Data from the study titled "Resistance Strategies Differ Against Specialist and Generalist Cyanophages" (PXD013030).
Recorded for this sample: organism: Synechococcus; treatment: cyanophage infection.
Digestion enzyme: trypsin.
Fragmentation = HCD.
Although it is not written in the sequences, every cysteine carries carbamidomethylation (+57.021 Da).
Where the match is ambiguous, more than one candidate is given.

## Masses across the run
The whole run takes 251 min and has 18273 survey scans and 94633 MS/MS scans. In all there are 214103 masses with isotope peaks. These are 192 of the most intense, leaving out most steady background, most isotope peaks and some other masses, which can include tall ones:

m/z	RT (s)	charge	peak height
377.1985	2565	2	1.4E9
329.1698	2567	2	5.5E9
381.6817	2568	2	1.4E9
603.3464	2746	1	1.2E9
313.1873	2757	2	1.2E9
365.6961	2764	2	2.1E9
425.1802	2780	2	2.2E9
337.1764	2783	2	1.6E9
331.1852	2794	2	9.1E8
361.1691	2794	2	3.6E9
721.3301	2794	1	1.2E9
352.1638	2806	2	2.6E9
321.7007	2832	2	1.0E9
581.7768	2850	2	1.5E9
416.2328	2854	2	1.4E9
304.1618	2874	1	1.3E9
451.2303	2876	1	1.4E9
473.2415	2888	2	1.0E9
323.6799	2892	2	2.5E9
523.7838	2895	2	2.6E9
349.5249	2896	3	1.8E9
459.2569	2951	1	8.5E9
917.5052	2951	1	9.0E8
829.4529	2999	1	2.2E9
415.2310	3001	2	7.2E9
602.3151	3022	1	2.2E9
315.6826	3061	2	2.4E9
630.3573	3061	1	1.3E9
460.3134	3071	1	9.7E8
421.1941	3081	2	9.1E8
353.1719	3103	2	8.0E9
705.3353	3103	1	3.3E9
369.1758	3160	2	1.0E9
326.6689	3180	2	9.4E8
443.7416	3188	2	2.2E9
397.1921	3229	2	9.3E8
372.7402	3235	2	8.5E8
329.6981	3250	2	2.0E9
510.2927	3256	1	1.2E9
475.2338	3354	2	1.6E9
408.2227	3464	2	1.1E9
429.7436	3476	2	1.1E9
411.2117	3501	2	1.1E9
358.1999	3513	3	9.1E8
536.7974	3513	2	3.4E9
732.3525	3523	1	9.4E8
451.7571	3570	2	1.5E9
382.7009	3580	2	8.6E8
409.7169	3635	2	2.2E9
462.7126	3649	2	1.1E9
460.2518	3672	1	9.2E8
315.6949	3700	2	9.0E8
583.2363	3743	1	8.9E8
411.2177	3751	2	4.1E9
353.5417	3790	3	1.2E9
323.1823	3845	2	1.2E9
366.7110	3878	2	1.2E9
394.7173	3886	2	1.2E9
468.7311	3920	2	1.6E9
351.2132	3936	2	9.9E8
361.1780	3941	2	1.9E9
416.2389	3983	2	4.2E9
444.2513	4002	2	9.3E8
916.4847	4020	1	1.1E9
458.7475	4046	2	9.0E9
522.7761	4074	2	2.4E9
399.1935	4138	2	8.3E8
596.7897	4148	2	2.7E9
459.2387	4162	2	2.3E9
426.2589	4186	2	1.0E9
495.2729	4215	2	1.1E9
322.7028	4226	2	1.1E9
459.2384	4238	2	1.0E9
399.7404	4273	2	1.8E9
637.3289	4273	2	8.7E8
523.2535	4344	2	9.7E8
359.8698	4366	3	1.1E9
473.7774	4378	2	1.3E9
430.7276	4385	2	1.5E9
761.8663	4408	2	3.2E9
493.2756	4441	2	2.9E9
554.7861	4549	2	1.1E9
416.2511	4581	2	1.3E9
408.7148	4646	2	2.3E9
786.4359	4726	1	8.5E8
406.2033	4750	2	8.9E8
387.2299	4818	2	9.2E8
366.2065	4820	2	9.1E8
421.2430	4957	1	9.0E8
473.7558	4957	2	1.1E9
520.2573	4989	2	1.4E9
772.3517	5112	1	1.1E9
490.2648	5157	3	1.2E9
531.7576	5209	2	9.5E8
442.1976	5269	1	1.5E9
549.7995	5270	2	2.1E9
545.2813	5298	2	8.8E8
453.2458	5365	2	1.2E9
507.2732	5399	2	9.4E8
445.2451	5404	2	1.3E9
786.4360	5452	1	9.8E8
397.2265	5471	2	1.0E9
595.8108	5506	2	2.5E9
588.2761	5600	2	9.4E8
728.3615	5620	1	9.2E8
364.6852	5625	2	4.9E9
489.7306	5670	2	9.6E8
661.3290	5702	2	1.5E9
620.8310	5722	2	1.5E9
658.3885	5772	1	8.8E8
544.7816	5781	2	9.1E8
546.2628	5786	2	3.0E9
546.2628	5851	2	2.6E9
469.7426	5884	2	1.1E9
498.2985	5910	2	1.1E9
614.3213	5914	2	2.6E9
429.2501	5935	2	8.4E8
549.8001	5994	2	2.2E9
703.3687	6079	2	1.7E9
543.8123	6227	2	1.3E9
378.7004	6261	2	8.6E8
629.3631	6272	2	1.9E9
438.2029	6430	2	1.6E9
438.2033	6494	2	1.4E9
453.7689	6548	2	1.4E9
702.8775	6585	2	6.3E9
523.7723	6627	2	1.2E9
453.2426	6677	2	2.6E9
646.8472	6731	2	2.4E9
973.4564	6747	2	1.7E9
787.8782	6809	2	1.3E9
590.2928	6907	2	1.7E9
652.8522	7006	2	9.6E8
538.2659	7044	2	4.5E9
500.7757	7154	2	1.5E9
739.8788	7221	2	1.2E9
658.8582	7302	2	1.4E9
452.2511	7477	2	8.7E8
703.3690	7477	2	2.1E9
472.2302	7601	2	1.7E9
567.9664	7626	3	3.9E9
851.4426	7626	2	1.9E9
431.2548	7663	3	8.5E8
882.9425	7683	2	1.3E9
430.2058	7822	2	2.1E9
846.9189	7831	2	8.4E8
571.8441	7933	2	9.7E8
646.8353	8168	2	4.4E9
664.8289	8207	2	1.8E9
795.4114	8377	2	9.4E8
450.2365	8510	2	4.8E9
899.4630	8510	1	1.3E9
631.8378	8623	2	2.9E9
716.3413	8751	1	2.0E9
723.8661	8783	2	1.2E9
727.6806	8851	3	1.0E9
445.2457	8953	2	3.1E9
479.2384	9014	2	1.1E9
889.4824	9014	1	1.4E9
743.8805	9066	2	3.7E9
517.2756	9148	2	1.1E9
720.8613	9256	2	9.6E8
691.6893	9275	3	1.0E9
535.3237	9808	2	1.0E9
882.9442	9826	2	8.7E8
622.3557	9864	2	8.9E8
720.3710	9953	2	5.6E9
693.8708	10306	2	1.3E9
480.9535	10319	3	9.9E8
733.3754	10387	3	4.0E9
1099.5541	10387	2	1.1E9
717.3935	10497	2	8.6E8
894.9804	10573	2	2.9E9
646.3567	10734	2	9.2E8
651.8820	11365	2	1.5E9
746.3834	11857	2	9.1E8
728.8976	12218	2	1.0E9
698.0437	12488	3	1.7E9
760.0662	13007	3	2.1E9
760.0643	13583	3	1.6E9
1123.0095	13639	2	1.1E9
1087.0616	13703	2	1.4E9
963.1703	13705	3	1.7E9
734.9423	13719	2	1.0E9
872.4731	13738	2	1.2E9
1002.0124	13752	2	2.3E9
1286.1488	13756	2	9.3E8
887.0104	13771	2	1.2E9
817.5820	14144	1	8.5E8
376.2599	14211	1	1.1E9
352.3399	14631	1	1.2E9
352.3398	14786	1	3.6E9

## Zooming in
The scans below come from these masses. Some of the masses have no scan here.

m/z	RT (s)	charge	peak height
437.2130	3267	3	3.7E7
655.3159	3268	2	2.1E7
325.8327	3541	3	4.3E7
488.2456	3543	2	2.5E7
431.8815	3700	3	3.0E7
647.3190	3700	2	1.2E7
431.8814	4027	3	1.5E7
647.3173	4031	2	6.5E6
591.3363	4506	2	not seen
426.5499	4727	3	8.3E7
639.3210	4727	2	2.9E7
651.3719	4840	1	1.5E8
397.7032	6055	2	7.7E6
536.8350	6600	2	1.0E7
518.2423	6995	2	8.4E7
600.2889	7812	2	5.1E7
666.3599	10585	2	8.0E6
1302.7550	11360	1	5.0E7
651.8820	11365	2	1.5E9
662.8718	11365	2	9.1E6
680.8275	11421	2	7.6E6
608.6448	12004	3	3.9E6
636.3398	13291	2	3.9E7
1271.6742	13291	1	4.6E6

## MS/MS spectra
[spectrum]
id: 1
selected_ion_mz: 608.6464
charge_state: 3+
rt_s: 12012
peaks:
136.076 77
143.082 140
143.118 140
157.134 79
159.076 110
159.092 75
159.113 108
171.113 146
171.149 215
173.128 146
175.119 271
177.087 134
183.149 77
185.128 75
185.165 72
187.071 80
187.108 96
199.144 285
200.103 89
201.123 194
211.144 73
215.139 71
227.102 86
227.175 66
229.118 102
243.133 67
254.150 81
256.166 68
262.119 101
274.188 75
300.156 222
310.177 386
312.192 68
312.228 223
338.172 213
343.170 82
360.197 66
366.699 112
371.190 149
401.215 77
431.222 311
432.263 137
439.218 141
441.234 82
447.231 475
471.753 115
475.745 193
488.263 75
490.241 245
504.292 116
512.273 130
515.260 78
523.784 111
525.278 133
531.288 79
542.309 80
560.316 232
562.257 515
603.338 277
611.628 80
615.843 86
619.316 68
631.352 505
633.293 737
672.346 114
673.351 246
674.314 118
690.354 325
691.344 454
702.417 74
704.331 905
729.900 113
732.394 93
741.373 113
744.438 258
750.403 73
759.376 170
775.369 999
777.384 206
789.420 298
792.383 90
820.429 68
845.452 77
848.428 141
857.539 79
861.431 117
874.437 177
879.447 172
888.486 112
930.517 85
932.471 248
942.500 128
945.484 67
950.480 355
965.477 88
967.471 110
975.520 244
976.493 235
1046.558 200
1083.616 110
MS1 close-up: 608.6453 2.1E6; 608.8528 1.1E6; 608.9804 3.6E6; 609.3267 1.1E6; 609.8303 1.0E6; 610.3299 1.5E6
Best match: MSKTSLTEAVAAADSQGR selected as M+1
Confidence: 90%
What each peak is: 775.37 y8, 704.33 y7, 633.29 y6, 562.26 y5, 447.23 y4, 175.12 y1, 300.16 internal EAV, 874.44 y9, 371.19 internal EAVA, 343.17 y3-NH3, 360.20 y3

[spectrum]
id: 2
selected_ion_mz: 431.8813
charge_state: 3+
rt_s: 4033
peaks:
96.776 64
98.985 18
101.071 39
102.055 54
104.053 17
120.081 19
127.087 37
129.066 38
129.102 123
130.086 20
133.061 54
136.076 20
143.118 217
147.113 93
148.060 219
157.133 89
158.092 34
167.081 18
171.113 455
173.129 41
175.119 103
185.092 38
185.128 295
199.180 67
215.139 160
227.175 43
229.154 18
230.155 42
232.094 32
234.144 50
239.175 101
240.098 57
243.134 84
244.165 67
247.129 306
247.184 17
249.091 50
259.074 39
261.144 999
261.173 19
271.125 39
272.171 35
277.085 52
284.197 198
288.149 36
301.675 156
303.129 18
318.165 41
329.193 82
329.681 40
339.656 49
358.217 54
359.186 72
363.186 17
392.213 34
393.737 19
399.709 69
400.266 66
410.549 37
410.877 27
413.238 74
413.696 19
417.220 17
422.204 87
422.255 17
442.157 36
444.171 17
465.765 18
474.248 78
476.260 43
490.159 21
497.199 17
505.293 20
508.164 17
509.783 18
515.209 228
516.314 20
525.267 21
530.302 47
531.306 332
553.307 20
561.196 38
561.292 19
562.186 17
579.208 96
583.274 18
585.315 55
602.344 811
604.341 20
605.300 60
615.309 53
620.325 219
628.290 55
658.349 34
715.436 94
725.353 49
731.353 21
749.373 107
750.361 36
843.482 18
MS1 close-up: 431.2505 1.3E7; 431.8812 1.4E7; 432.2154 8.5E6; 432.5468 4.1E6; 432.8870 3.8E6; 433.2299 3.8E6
Best match: M(+15.99)ESSGAIAMRPK
Confidence: 99%
What each peak is: 602.34 y5, 531.31 y4, 515.21 b6-CH4SO, 301.68 y5^2, 129.10 y1-H2O, 579.21 b6, 715.44 y6, 147.11 y1, 359.19 internal AMR, 244.17 y2, 400.27 y3, 585.32 y5-NH3, 628.29 b7-CH4SO, 102.06 imm. E, 358.22 y6^2, 277.09 b2, 249.09 a2, 259.07 b2-H2O, 561.20 b6-H2O, 410.55 parent-CH4SO^3, 232.09 internal SSG, 490.16 b5-H2O, 130.09 y1-NH3, 393.74 y7^2, 303.13 internal SSGA, 843.48 y8, 465.77 y9^2, 508.16 b5, 444.17 b5-CH4SO, 104.05 imm. M

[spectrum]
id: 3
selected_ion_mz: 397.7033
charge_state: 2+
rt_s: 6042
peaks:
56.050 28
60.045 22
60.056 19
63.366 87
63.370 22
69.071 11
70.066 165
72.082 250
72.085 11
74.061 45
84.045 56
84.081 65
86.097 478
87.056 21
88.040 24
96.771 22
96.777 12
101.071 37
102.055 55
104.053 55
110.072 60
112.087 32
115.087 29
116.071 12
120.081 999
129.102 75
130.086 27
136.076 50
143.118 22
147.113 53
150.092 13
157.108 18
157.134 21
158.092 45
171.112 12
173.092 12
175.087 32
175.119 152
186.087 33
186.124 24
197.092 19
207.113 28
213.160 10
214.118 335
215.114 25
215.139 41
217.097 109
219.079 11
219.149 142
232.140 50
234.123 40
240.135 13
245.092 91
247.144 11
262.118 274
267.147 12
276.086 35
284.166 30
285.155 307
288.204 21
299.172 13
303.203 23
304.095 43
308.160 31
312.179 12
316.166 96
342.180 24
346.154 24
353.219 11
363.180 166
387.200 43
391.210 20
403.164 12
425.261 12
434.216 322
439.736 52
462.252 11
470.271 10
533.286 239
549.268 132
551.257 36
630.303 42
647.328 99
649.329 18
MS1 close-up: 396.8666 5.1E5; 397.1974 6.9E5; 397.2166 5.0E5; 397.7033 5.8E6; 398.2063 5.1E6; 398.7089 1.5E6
Best match: FNVAMGR
Confidence: 99%
What each peak is: 120.08 imm. F, 214.12 internal NV, 434.22 y4, 285.16 internal NVA, 262.12 b2, 72.08 imm. V, 533.29 y5, 363.18 y3, 175.12 y1, 647.33 y6, 245.09 b2-NH3, 104.05 imm. M, 232.14 y2, 158.09 y1-NH3, 630.30 y6-NH3, 234.12 a2, 112.09 imm. R-NH3, 215.11 y2-NH3, 186.12 internal NV-CO, 346.15 y3-NH3, 143.12 internal VA-CO, 87.06 imm. N, 157.11 y1-H2O, 267.15 y5^2, 171.11 internal VA

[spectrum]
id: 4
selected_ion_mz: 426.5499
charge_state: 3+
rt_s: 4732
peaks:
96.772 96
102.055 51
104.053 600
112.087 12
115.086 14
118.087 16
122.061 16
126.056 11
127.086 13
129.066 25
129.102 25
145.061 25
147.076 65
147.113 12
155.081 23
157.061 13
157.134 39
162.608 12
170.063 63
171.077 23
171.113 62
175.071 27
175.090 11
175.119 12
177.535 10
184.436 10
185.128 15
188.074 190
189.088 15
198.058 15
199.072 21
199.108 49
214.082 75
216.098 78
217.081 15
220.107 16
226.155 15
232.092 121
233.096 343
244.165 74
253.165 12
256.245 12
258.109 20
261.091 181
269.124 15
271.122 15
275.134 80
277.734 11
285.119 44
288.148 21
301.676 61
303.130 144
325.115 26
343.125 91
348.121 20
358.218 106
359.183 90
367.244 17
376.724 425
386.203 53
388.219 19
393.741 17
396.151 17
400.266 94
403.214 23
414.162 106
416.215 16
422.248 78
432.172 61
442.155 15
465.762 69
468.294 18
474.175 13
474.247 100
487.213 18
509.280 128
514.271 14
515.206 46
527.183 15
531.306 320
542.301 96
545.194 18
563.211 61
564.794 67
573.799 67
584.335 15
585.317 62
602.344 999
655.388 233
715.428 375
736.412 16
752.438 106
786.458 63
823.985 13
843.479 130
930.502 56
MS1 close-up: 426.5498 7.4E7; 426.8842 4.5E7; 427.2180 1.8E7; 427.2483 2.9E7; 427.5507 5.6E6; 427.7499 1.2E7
Against scan 2, the neutral mass is about 15.99 Da lighter. Recurring here: scan 2's y4, y5, y5^2, y6, y6^2, y7^2, y8 and y9^2. Shifted by that mass: scan 2's b2 to 261.09, b6 to 563.21.
Best match: MESSGAIAMRPK
Confidence: 99%
What each peak is: 602.34 y5, 104.05 imm. M, 715.43 y6, 233.10 a2, 531.31 y4, 261.09 b2, 303.13 internal SSGA, 843.48 y8, 509.28 y10^2, 232.09 internal SSG, 358.22 y6^2, 400.27 y3, 359.18 internal AMR, 216.10 internal SGA, 422.25 y8^2, 214.08 internal SSG-H2O, 244.17 y2, 465.76 y9^2, 564.79 y11-H2O^2, 573.80 y11^2, 147.08 internal SS-CO, 786.46 y7, 585.32 y5-NH3, 563.21 b6, 301.68 y5^2, 102.06 imm. E, 157.13 internal AI-CO, 175.07 internal SS, 145.06 internal SG, 129.07 internal GA, 129.10 y1-H2O, 288.15 internal MR, 199.07 internal ES-H2O, 348.12 b3, 545.19 b6-H2O, 393.74 y7^2, 185.13 internal AI, 226.16 y2-H2O, 189.09 internal ES-CO, 217.08 internal ES, 157.06 internal SS-H2O, 112.09 imm. R-NH3, 147.11 y1

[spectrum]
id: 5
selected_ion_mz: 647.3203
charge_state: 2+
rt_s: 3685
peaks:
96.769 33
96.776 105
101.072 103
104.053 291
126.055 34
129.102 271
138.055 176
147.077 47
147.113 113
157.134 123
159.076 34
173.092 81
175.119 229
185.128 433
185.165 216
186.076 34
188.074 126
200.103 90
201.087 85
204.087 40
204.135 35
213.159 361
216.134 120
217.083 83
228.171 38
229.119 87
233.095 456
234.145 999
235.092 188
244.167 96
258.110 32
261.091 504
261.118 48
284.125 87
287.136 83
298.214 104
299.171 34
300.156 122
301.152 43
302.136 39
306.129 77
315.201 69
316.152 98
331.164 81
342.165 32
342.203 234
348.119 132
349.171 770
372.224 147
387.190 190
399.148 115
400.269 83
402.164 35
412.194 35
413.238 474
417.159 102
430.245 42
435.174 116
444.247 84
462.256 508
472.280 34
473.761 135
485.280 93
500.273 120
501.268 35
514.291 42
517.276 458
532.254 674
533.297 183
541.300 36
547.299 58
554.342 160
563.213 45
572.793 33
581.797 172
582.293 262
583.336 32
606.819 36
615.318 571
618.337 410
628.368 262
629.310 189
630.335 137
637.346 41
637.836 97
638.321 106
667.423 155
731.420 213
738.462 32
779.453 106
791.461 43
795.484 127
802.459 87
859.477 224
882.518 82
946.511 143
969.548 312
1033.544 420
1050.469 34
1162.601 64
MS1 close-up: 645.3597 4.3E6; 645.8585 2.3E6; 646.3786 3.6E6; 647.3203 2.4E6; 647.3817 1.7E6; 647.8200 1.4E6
Same neutral mass as scan 2, at another charge, but 6 min earlier. A modification may sit on another residue here, which would move the fragments between the two sites. The peaks in common include scan 2's y1, y2 and y3.
Best match: MESSGAIAM(+15.99)RPK
Confidence: 99%
What each peak is: 615.32 parent-CH4SO^2, 261.09 b2, 517.28 y10^2, 233.10 a2, 1033.54 y10, 618.34 y5, 969.55 y10-CH4SO, 104.05 imm. M, 129.10 y1-H2O, 859.48 y8, 731.42 y6, 581.80 y11^2, 554.34 y5-CH4SO, 667.42 y6-CH4SO, 946.51 y9, 473.76 y9^2, 348.12 b3, 795.48 y8-CH4SO, 147.11 y1, 244.17 y2, 485.28 y10-CH4SO^2, 802.46 y7, 400.27 y3, 882.52 y9-CH4SO, 1162.60 y11, 547.30 y4, 563.21 b6, 430.25 y8^2, 1050.47 b10, 572.79 y11-H2O^2, 738.46 y7-CH4SO

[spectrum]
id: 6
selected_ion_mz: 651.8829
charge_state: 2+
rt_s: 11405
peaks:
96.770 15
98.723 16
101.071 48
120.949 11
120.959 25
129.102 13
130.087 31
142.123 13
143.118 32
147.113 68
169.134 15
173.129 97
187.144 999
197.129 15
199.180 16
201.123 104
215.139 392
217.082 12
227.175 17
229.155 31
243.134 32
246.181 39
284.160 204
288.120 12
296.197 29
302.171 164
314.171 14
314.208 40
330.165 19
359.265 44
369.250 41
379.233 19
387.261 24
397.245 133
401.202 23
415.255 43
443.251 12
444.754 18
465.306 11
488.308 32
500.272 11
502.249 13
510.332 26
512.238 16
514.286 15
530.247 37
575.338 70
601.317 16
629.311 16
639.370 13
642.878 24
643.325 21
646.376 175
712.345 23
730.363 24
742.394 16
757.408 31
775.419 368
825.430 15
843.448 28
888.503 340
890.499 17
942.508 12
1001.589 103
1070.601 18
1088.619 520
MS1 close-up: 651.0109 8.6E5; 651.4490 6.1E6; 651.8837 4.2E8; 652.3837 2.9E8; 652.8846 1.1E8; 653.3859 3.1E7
Best match: TLSLLEASELVK
Confidence: 99%
What each peak is: 187.14 a2, 1088.62 y10, 215.14 b2, 775.42 y7, 888.50 y8, 284.16 b3-H2O, 646.38 y6, 302.17 b3, 397.25 b4-H2O, 201.12 internal LS, 1001.59 y9, 173.13 internal LS-CO, 575.34 y5, 147.11 y1, 359.27 y3, 415.26 b4, 314.21 internal LSL, 246.18 y2, 488.31 y4, 243.13 internal LE, 130.09 y1-NH3, 757.41 y7-H2O, 229.16 y2-NH3, 296.20 internal LSL-H2O, 510.33 b5-H2O, 642.88 parent-H2O^2, 387.26 a4, 401.20 internal LEAS, 330.17 internal SEL, 1070.60 y10-H2O, 444.75 y8^2, 227.18 internal LL, 199.18 internal LL-CO, 197.13 b2-H2O, 314.17 internal LEA, 639.37 b6-H2O, 129.10 y1-H2O, 443.25 internal SLLE, 288.12 internal EAS, 217.08 internal SE

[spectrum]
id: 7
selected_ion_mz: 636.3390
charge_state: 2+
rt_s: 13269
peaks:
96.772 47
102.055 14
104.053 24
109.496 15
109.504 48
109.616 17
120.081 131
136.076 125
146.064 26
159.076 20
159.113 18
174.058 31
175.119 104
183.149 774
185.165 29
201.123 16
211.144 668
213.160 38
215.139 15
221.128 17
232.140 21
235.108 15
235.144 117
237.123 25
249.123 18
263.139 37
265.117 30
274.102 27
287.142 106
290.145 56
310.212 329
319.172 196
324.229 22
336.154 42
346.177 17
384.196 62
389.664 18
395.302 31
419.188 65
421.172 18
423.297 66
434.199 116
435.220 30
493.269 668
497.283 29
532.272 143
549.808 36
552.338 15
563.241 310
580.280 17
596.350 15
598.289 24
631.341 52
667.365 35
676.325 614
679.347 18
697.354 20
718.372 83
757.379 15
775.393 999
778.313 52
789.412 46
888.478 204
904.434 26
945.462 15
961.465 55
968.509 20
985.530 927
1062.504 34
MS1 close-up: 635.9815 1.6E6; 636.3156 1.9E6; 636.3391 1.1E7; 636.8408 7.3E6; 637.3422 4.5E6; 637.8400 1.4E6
Best match: (+42.01)-MIPIVVEESGR
Confidence: 99%
What each peak is: 775.39 y7, 985.53 y9, 183.15 internal IP-CO, 211.14 internal IP, 493.27 y9^2, 676.33 y6, 310.21 internal PIV, 888.48 y8, 319.17 y3, 287.14 b2, 175.12 y1, 423.30 internal IPIV, 384.20 b3, 213.16 internal IV, 549.81 y10^2, 667.37 internal PIVVEE, 174.06 b1, 497.28 b4, 185.17 internal IV-CO, 274.10 internal ESG, 146.06 a1, 104.05 imm. M, 324.23 internal IPI, 232.14 y2, 968.51 y9-NH3, 757.38 y7-H2O, 596.35 b5, 102.06 imm. E

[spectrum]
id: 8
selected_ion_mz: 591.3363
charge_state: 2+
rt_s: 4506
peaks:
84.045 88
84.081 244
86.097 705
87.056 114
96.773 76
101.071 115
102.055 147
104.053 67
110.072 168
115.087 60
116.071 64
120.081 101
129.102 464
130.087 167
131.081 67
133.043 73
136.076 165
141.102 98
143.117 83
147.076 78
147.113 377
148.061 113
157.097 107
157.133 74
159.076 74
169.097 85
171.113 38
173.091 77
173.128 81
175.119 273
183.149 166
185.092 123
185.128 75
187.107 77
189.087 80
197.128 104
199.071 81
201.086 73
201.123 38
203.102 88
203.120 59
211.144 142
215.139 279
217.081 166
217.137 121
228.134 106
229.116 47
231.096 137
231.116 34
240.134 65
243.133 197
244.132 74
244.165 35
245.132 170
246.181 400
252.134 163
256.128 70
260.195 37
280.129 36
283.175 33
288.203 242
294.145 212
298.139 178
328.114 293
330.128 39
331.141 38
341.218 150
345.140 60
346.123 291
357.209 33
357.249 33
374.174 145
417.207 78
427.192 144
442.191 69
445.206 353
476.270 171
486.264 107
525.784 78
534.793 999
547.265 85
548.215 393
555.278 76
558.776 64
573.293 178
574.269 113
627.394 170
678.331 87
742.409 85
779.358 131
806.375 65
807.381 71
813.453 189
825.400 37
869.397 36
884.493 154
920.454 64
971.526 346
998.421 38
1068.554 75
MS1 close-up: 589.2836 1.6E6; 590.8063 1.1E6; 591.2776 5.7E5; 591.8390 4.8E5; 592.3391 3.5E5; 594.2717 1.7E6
Best match: LPSAADNRPLK
Confidence: 99%
What each peak is: 534.79 y10^2, 86.10 imm. L/I, 129.10 y1-H2O, 147.11 y1, 971.53 y9, 84.08 imm. K-NH3, 813.45 y7, 627.39 y5, 130.09 y1-NH3, 183.15 a2, 884.49 y8, 211.14 b2, 87.06 imm. N, 486.26 y9^2, 525.78 y10-H2O^2, 555.28 b6, 256.13 internal PSA, 442.19 internal PSAAD, 345.14 internal SAAD, 260.20 y2, 357.25 y3

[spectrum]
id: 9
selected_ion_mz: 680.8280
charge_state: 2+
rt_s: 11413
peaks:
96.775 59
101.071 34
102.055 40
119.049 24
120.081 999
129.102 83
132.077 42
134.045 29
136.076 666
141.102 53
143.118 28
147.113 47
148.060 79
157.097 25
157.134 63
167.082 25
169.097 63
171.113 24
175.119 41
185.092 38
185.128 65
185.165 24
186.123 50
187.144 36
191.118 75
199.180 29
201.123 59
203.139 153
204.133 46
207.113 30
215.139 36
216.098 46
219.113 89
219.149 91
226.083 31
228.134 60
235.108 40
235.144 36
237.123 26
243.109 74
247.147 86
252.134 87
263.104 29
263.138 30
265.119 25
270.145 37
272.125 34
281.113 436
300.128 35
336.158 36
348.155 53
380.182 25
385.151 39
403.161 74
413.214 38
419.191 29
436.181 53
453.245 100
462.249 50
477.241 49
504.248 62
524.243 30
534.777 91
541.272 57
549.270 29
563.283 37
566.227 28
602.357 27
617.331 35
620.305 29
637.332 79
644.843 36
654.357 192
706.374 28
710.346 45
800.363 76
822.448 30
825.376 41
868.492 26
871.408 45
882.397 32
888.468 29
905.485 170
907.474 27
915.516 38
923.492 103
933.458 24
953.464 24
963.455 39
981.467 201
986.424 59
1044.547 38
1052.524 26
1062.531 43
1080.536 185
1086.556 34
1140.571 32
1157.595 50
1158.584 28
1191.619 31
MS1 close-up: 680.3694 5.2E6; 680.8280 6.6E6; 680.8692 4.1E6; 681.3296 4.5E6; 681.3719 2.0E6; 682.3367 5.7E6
Best match: GKETFFDGVVFD
Confidence: 99%
What each peak is: 120.08 imm. F, 281.11 y2, 981.47 b9, 1080.54 b10, 169.10 b2-NH3, 186.12 b2, 710.35 b6, 1062.53 b10-H2O, 825.38 b7, 102.06 imm. E, 963.46 b9-H2O, 563.28 b5, 272.13 internal DGV, 882.40 b8, 263.10 y2-H2O, 419.19 internal FDGV, 134.05 y1, 380.18 y3

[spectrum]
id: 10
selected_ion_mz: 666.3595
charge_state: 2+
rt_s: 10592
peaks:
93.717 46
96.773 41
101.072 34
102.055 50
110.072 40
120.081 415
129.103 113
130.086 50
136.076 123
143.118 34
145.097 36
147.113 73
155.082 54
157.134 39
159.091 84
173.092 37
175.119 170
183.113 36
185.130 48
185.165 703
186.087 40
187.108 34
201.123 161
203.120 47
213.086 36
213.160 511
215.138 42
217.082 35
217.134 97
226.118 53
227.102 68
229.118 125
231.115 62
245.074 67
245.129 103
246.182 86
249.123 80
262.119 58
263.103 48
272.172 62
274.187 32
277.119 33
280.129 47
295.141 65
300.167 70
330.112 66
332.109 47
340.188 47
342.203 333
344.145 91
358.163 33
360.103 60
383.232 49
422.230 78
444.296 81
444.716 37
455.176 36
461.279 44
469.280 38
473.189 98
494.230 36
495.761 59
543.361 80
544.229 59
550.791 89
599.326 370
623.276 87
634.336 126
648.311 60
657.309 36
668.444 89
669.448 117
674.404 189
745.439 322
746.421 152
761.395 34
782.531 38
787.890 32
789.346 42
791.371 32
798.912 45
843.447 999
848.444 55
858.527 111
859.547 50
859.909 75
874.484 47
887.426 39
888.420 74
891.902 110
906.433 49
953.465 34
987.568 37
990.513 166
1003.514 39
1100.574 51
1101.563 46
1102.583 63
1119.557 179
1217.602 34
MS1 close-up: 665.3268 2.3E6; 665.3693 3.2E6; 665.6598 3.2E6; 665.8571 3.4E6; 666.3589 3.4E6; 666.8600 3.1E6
Best match: LDDELAMVAVVR selected as M+1
Confidence: 99%
What each peak is: 745.44 y7, 674.40 y6, 175.12 y1, 201.12 a2, 229.12 b2, 858.53 y8, 473.19 b4, 344.15 b3, 444.30 y4, 543.36 y5, 1102.58 y10, 102.06 imm. E, 887.43 b8, 987.57 y9, 455.18 b4-H2O, 657.31 b6, 274.19 y2

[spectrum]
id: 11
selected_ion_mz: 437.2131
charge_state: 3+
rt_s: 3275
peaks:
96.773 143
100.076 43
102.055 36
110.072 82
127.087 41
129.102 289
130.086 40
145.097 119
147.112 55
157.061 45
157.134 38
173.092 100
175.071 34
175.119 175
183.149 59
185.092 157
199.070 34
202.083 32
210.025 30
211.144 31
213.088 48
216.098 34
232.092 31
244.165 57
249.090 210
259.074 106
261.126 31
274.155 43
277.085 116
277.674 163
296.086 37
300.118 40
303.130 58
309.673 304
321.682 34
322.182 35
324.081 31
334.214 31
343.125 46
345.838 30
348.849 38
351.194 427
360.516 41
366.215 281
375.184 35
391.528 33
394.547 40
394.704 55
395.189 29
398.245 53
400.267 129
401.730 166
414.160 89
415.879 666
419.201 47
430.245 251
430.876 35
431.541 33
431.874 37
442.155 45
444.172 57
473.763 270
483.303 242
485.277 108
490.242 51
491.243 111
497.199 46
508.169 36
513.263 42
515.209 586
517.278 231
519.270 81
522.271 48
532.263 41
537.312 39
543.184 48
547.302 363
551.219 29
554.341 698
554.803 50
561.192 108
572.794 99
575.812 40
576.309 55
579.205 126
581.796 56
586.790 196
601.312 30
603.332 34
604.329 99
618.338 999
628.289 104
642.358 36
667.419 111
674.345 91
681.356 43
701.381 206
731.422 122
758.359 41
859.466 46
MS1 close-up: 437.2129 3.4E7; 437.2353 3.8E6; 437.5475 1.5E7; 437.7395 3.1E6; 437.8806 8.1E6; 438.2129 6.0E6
Against scan 5, this peptide measures about 15.99 Da heavier. Recurring here: scan 5's y3, y4, y5, y6, y8^2, y9^2, y10^2 and y11^2. Shifted by that mass: that scan's b2 to 277.09, b6 to 579.21.
Best match: M(+15.99)ESSGAIAM(+15.99)RPK
Confidence: 99%
What each peak is: 618.34 y5, 554.34 y5-CH4SO, 415.88 parent-CH4SO^3, 515.21 b6-CH4SO, 547.30 y4, 309.67 y5^2, 129.10 y1-H2O, 366.22 y6^2, 473.76 y9^2, 430.25 y8^2, 483.30 y4-CH4SO, 517.28 y10^2, 249.09 a2, 401.73 y7^2, 277.67 y5-CH4SO^2, 400.27 y3, 579.21 b6, 731.42 y6, 277.09 b2, 485.28 y10-CH4SO^2, 561.19 b6-H2O, 259.07 b2-H2O, 628.29 b7-CH4SO, 572.79 y11-H2O^2, 303.13 internal SSGA, 244.17 y2, 444.17 b5-CH4SO, 581.80 y11^2, 147.11 y1, 398.25 y8-CH4SO^2, 213.09 b2-CH4SO, 274.16 y4^2, 130.09 y1-NH3, 300.12 b3-CH4SO, 431.87 parent-NH3^3 isotope, 102.06 imm. E, 508.17 b5, 216.10 internal SGA, 431.54 parent-NH3^3, 334.21 y6-CH4SO^2, 232.09 internal SSG, 601.31 y5-NH3

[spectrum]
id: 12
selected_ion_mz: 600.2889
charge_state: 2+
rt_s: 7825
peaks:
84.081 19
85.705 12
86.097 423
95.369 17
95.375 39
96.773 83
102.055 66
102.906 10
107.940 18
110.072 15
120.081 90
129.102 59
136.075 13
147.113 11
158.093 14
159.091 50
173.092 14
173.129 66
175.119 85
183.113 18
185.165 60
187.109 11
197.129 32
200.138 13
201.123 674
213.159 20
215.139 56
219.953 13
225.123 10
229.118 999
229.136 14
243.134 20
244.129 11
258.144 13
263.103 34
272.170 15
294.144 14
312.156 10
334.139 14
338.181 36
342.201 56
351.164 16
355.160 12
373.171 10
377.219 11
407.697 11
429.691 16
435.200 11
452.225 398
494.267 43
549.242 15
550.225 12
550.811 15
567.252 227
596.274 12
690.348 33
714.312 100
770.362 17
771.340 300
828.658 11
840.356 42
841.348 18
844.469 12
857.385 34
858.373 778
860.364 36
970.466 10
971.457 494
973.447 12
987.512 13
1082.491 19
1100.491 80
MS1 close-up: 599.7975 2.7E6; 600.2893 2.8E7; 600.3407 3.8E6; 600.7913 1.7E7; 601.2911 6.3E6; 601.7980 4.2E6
Best match: VEISGFN(+0.98)NYR
Confidence: 99%
What each peak is: 229.12 b2, 858.37 y7, 201.12 a2, 971.46 y8, 86.10 imm. L/I, 452.23 y3, 771.34 y6, 567.25 y4, 120.08 imm. F, 175.12 y1, 1100.49 y9, 102.06 imm. E, 342.20 b3, 215.14 internal EI-CO, 840.36 y7-H2O, 338.18 y2, 263.10 internal FN(+0.98), 243.13 internal EI, 1082.49 y9-H2O, 841.35 y7-NH3, 429.69 y7^2, 549.24 y4-H2O, 158.09 y1-NH3, 258.14 internal ISG, 136.08 imm. Y, 550.23 y4-NH3, 435.20 y3-NH3, 225.12 internal EI-H2O

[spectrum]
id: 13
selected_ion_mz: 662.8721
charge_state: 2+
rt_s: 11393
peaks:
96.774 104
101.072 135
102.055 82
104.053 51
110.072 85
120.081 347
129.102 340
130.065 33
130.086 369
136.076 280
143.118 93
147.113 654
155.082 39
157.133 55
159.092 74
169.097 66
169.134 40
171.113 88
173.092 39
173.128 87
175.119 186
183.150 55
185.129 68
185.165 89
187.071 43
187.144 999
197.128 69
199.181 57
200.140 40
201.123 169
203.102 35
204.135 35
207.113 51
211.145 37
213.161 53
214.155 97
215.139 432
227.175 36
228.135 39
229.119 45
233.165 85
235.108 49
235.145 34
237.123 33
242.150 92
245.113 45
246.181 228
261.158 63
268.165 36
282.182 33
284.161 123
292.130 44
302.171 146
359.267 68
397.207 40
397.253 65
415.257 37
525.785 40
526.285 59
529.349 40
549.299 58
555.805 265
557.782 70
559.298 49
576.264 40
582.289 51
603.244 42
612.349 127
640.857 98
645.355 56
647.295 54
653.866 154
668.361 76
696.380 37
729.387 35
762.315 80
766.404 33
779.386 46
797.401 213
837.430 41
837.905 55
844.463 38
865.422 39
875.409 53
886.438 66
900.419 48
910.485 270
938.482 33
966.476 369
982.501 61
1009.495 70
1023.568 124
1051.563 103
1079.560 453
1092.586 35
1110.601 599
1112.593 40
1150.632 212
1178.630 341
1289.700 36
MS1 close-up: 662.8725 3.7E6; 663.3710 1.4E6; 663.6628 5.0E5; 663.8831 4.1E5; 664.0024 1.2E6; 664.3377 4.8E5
Compared with scan 6, the neutral mass is about 21.98 Da heavier. Recurring here: scan 6's b2, b3, b4, y1, y2 and y3. Moved by the same mass: scan 6's y7 to 797.40, y8 to 910.49, y9 to 1023.57, y10 to 1110.60.
Best match: TLSLLEASELVK, carrying a sodium ion in place of a proton (+21.982 Da) at an undetermined site
Confidence: 90%
What each peak is: 187.14 a2, 147.11 y1, 1110.60 y10, 1079.56 b10, 215.14 b2, 130.09 y1-NH3, 966.48 b9, 1178.63 b11, 129.10 y1-H2O, 910.49 y8, 555.81 y10^2, 246.18 y2, 797.40 y7, 1150.63 a11, 201.12 internal LS, 653.87 parent-H2O^2, 302.17 b3, 612.35 y11^2, 1023.57 y9, 284.16 b3-H2O, 1051.56 a10, 185.17 internal LV-CO, 173.13 internal LS-CO, 102.06 imm. E, 197.13 b2-H2O, 359.27 y3, 199.18 internal LL-CO, 213.16 internal LV, 779.39 y7-H2O, 837.43 b8, 415.26 b4, 227.18 internal LL, 1092.59 y10-H2O, 938.48 a9

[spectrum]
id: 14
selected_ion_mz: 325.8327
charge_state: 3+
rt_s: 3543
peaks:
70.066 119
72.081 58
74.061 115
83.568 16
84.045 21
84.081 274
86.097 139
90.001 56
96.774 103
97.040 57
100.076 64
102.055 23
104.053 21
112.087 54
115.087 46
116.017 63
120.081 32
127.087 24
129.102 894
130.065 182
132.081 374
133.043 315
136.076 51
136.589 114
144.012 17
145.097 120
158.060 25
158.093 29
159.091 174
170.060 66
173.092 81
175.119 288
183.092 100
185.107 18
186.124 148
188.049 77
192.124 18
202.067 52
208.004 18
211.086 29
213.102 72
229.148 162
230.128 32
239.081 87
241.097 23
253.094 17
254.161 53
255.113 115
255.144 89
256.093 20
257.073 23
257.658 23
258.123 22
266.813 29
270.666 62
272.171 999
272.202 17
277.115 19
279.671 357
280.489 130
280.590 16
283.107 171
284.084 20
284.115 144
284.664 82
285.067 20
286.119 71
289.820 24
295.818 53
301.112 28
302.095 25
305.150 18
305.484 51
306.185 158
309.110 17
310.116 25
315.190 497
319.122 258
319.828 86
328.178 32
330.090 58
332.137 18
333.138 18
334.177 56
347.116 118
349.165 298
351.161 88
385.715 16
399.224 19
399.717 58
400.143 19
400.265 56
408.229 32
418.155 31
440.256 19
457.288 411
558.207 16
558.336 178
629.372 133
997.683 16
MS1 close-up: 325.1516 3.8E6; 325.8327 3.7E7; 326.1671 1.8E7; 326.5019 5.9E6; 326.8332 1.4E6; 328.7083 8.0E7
Best match: CWATGKPR
Confidence: 99%
What each peak is: 272.17 y2, 315.19 y6^2, 457.29 y4, 279.67 y5^2, 133.04 a1, 175.12 y1, 84.08 imm. K-NH3, 319.12 a2, 558.34 y5, 159.09 imm. W, 229.15 y4^2, 306.19 y6-H2O^2, 186.12 internal GK, 629.37 y6, 145.10 internal AT-CO, 70.07 imm. P, 347.12 b2, 74.06 imm. T, 136.59 y2^2, 255.14 y2-NH3, 319.83 parent-H2O^3, 173.09 internal AT, 270.67 y5-H2O^2, 399.72 y7-NH3^2, 400.27 y3, 112.09 imm. R-NH3, 254.16 y2-H2O, 230.13 internal WA-CO, 408.23 y7^2, 418.16 b3, 158.09 y1-NH3, 258.12 internal WA, 400.14 b3-H2O, 399.22 y7-H2O^2, 192.12 y3-NH3^2, 558.21 b5-H2O

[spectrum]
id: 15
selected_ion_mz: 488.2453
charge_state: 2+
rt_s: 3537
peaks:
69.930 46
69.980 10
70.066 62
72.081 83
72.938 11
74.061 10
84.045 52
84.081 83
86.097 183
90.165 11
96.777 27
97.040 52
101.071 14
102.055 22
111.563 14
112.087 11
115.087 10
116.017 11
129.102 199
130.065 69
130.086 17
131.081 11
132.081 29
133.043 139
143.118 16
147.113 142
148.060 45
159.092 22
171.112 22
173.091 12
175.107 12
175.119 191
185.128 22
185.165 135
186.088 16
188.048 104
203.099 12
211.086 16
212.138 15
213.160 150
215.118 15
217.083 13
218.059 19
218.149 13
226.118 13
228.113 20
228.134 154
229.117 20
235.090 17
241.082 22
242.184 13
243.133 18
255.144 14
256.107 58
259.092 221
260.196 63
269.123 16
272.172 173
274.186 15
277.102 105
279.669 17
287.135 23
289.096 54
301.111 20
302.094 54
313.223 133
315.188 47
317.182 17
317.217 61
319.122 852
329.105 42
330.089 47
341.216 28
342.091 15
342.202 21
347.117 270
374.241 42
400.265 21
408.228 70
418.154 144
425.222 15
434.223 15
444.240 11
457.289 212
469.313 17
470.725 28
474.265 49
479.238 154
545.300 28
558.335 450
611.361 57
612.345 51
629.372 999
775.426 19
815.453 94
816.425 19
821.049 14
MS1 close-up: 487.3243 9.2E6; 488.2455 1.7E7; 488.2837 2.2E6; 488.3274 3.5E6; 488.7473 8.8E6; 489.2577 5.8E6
Same neutral mass as scan 14, at another charge and at about the same time. Recurring here: that scan's y2, y3, y4, y5, y5^2, y6, y6^2 and y7^2.
Best match: CWATGKPR
Confidence: 99%
What each peak is: 629.37 y6, 319.12 a2, 558.34 y5, 347.12 b2, 457.29 y4, 175.12 y1, 272.17 y2, 479.24 parent-H2O^2, 418.15 b3, 133.04 a1, 815.45 y7, 84.08 imm. K-NH3, 408.23 y7^2, 70.07 imm. P, 611.36 y6-H2O, 612.35 y6-NH3, 315.19 y6^2, 329.11 b2-H2O, 159.09 imm. W, 400.27 y3, 279.67 y5^2, 255.14 y2-NH3, 173.09 internal AT, 112.09 imm. R-NH3, 74.06 imm. T

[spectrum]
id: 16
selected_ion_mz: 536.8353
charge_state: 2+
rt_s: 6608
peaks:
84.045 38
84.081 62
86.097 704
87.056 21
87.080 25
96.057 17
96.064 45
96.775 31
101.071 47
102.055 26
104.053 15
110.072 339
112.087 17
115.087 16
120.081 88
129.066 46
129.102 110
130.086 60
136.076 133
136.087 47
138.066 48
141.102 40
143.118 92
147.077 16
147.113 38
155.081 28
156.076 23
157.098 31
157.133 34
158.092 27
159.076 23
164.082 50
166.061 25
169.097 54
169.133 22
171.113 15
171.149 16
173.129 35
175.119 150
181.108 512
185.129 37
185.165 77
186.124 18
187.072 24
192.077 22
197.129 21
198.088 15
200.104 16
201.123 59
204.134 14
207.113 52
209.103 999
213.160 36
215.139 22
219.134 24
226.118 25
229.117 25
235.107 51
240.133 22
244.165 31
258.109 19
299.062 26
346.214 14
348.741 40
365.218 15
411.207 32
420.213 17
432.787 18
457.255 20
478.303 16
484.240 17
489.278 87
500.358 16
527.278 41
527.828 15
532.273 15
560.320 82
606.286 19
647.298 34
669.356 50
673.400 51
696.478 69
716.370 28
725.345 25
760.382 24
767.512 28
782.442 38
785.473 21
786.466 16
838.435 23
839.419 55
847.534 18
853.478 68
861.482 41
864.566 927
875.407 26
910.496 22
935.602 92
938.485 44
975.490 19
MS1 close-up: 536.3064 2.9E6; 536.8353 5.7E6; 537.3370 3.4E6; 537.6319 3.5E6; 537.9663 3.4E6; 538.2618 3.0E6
Best match: HAPAPVLLVR
Confidence: 99%
What each peak is: 209.10 b2, 864.57 y8, 86.10 imm. L/I, 181.11 a2, 110.07 imm. H, 175.12 y1, 935.60 y9, 185.17 internal VL-CO, 696.48 y6, 169.10 internal AP, 141.10 internal AP-CO, 348.74 y6^2, 213.16 internal VL, 767.51 y7, 158.09 y1-NH3, 240.13 internal APA, 169.13 internal PV-CO, 197.13 internal PV, 432.79 y8^2, 847.53 y8-NH3, 112.09 imm. R-NH3, 478.30 internal PAPVL, 500.36 y4, 365.22 internal PAPV, 527.83 parent-H2O^2

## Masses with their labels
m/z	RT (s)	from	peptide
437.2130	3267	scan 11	M(+15.99)ESSGAIAM(+15.99)RPK
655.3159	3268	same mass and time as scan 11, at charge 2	M(+15.99)ESSGAIAM(+15.99)RPK
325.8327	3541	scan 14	CWATGKPR
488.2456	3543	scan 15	CWATGKPR
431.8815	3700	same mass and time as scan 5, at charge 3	MESSGAIAM(+15.99)RPK
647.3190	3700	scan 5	MESSGAIAM(+15.99)RPK
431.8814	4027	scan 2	M(+15.99)ESSGAIAMRPK
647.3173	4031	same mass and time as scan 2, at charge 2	M(+15.99)ESSGAIAMRPK
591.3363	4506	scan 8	LPSAADNRPLK
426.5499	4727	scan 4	MESSGAIAMRPK
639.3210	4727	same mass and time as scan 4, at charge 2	MESSGAIAMRPK
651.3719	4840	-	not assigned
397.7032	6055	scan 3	FNVAMGR
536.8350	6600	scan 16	HAPAPVLLVR
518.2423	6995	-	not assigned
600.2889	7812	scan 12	VEISGFN(+0.98)NYR
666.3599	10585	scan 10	LDDELAMVAVVR selected as M+1
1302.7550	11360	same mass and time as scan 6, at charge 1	TLSLLEASELVK
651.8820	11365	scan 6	TLSLLEASELVK
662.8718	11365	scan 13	TLSLLEASELVK with a sodium ion in place of a proton (+21.982 Da); the site is not settled
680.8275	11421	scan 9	GKETFFDGVVFD
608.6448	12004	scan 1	MSKTSLTEAVAAADSQGR selected as M+1
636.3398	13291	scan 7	(+42.01)-MIPIVVEESGR
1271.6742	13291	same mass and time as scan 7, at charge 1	(+42.01)-MIPIVVEESGR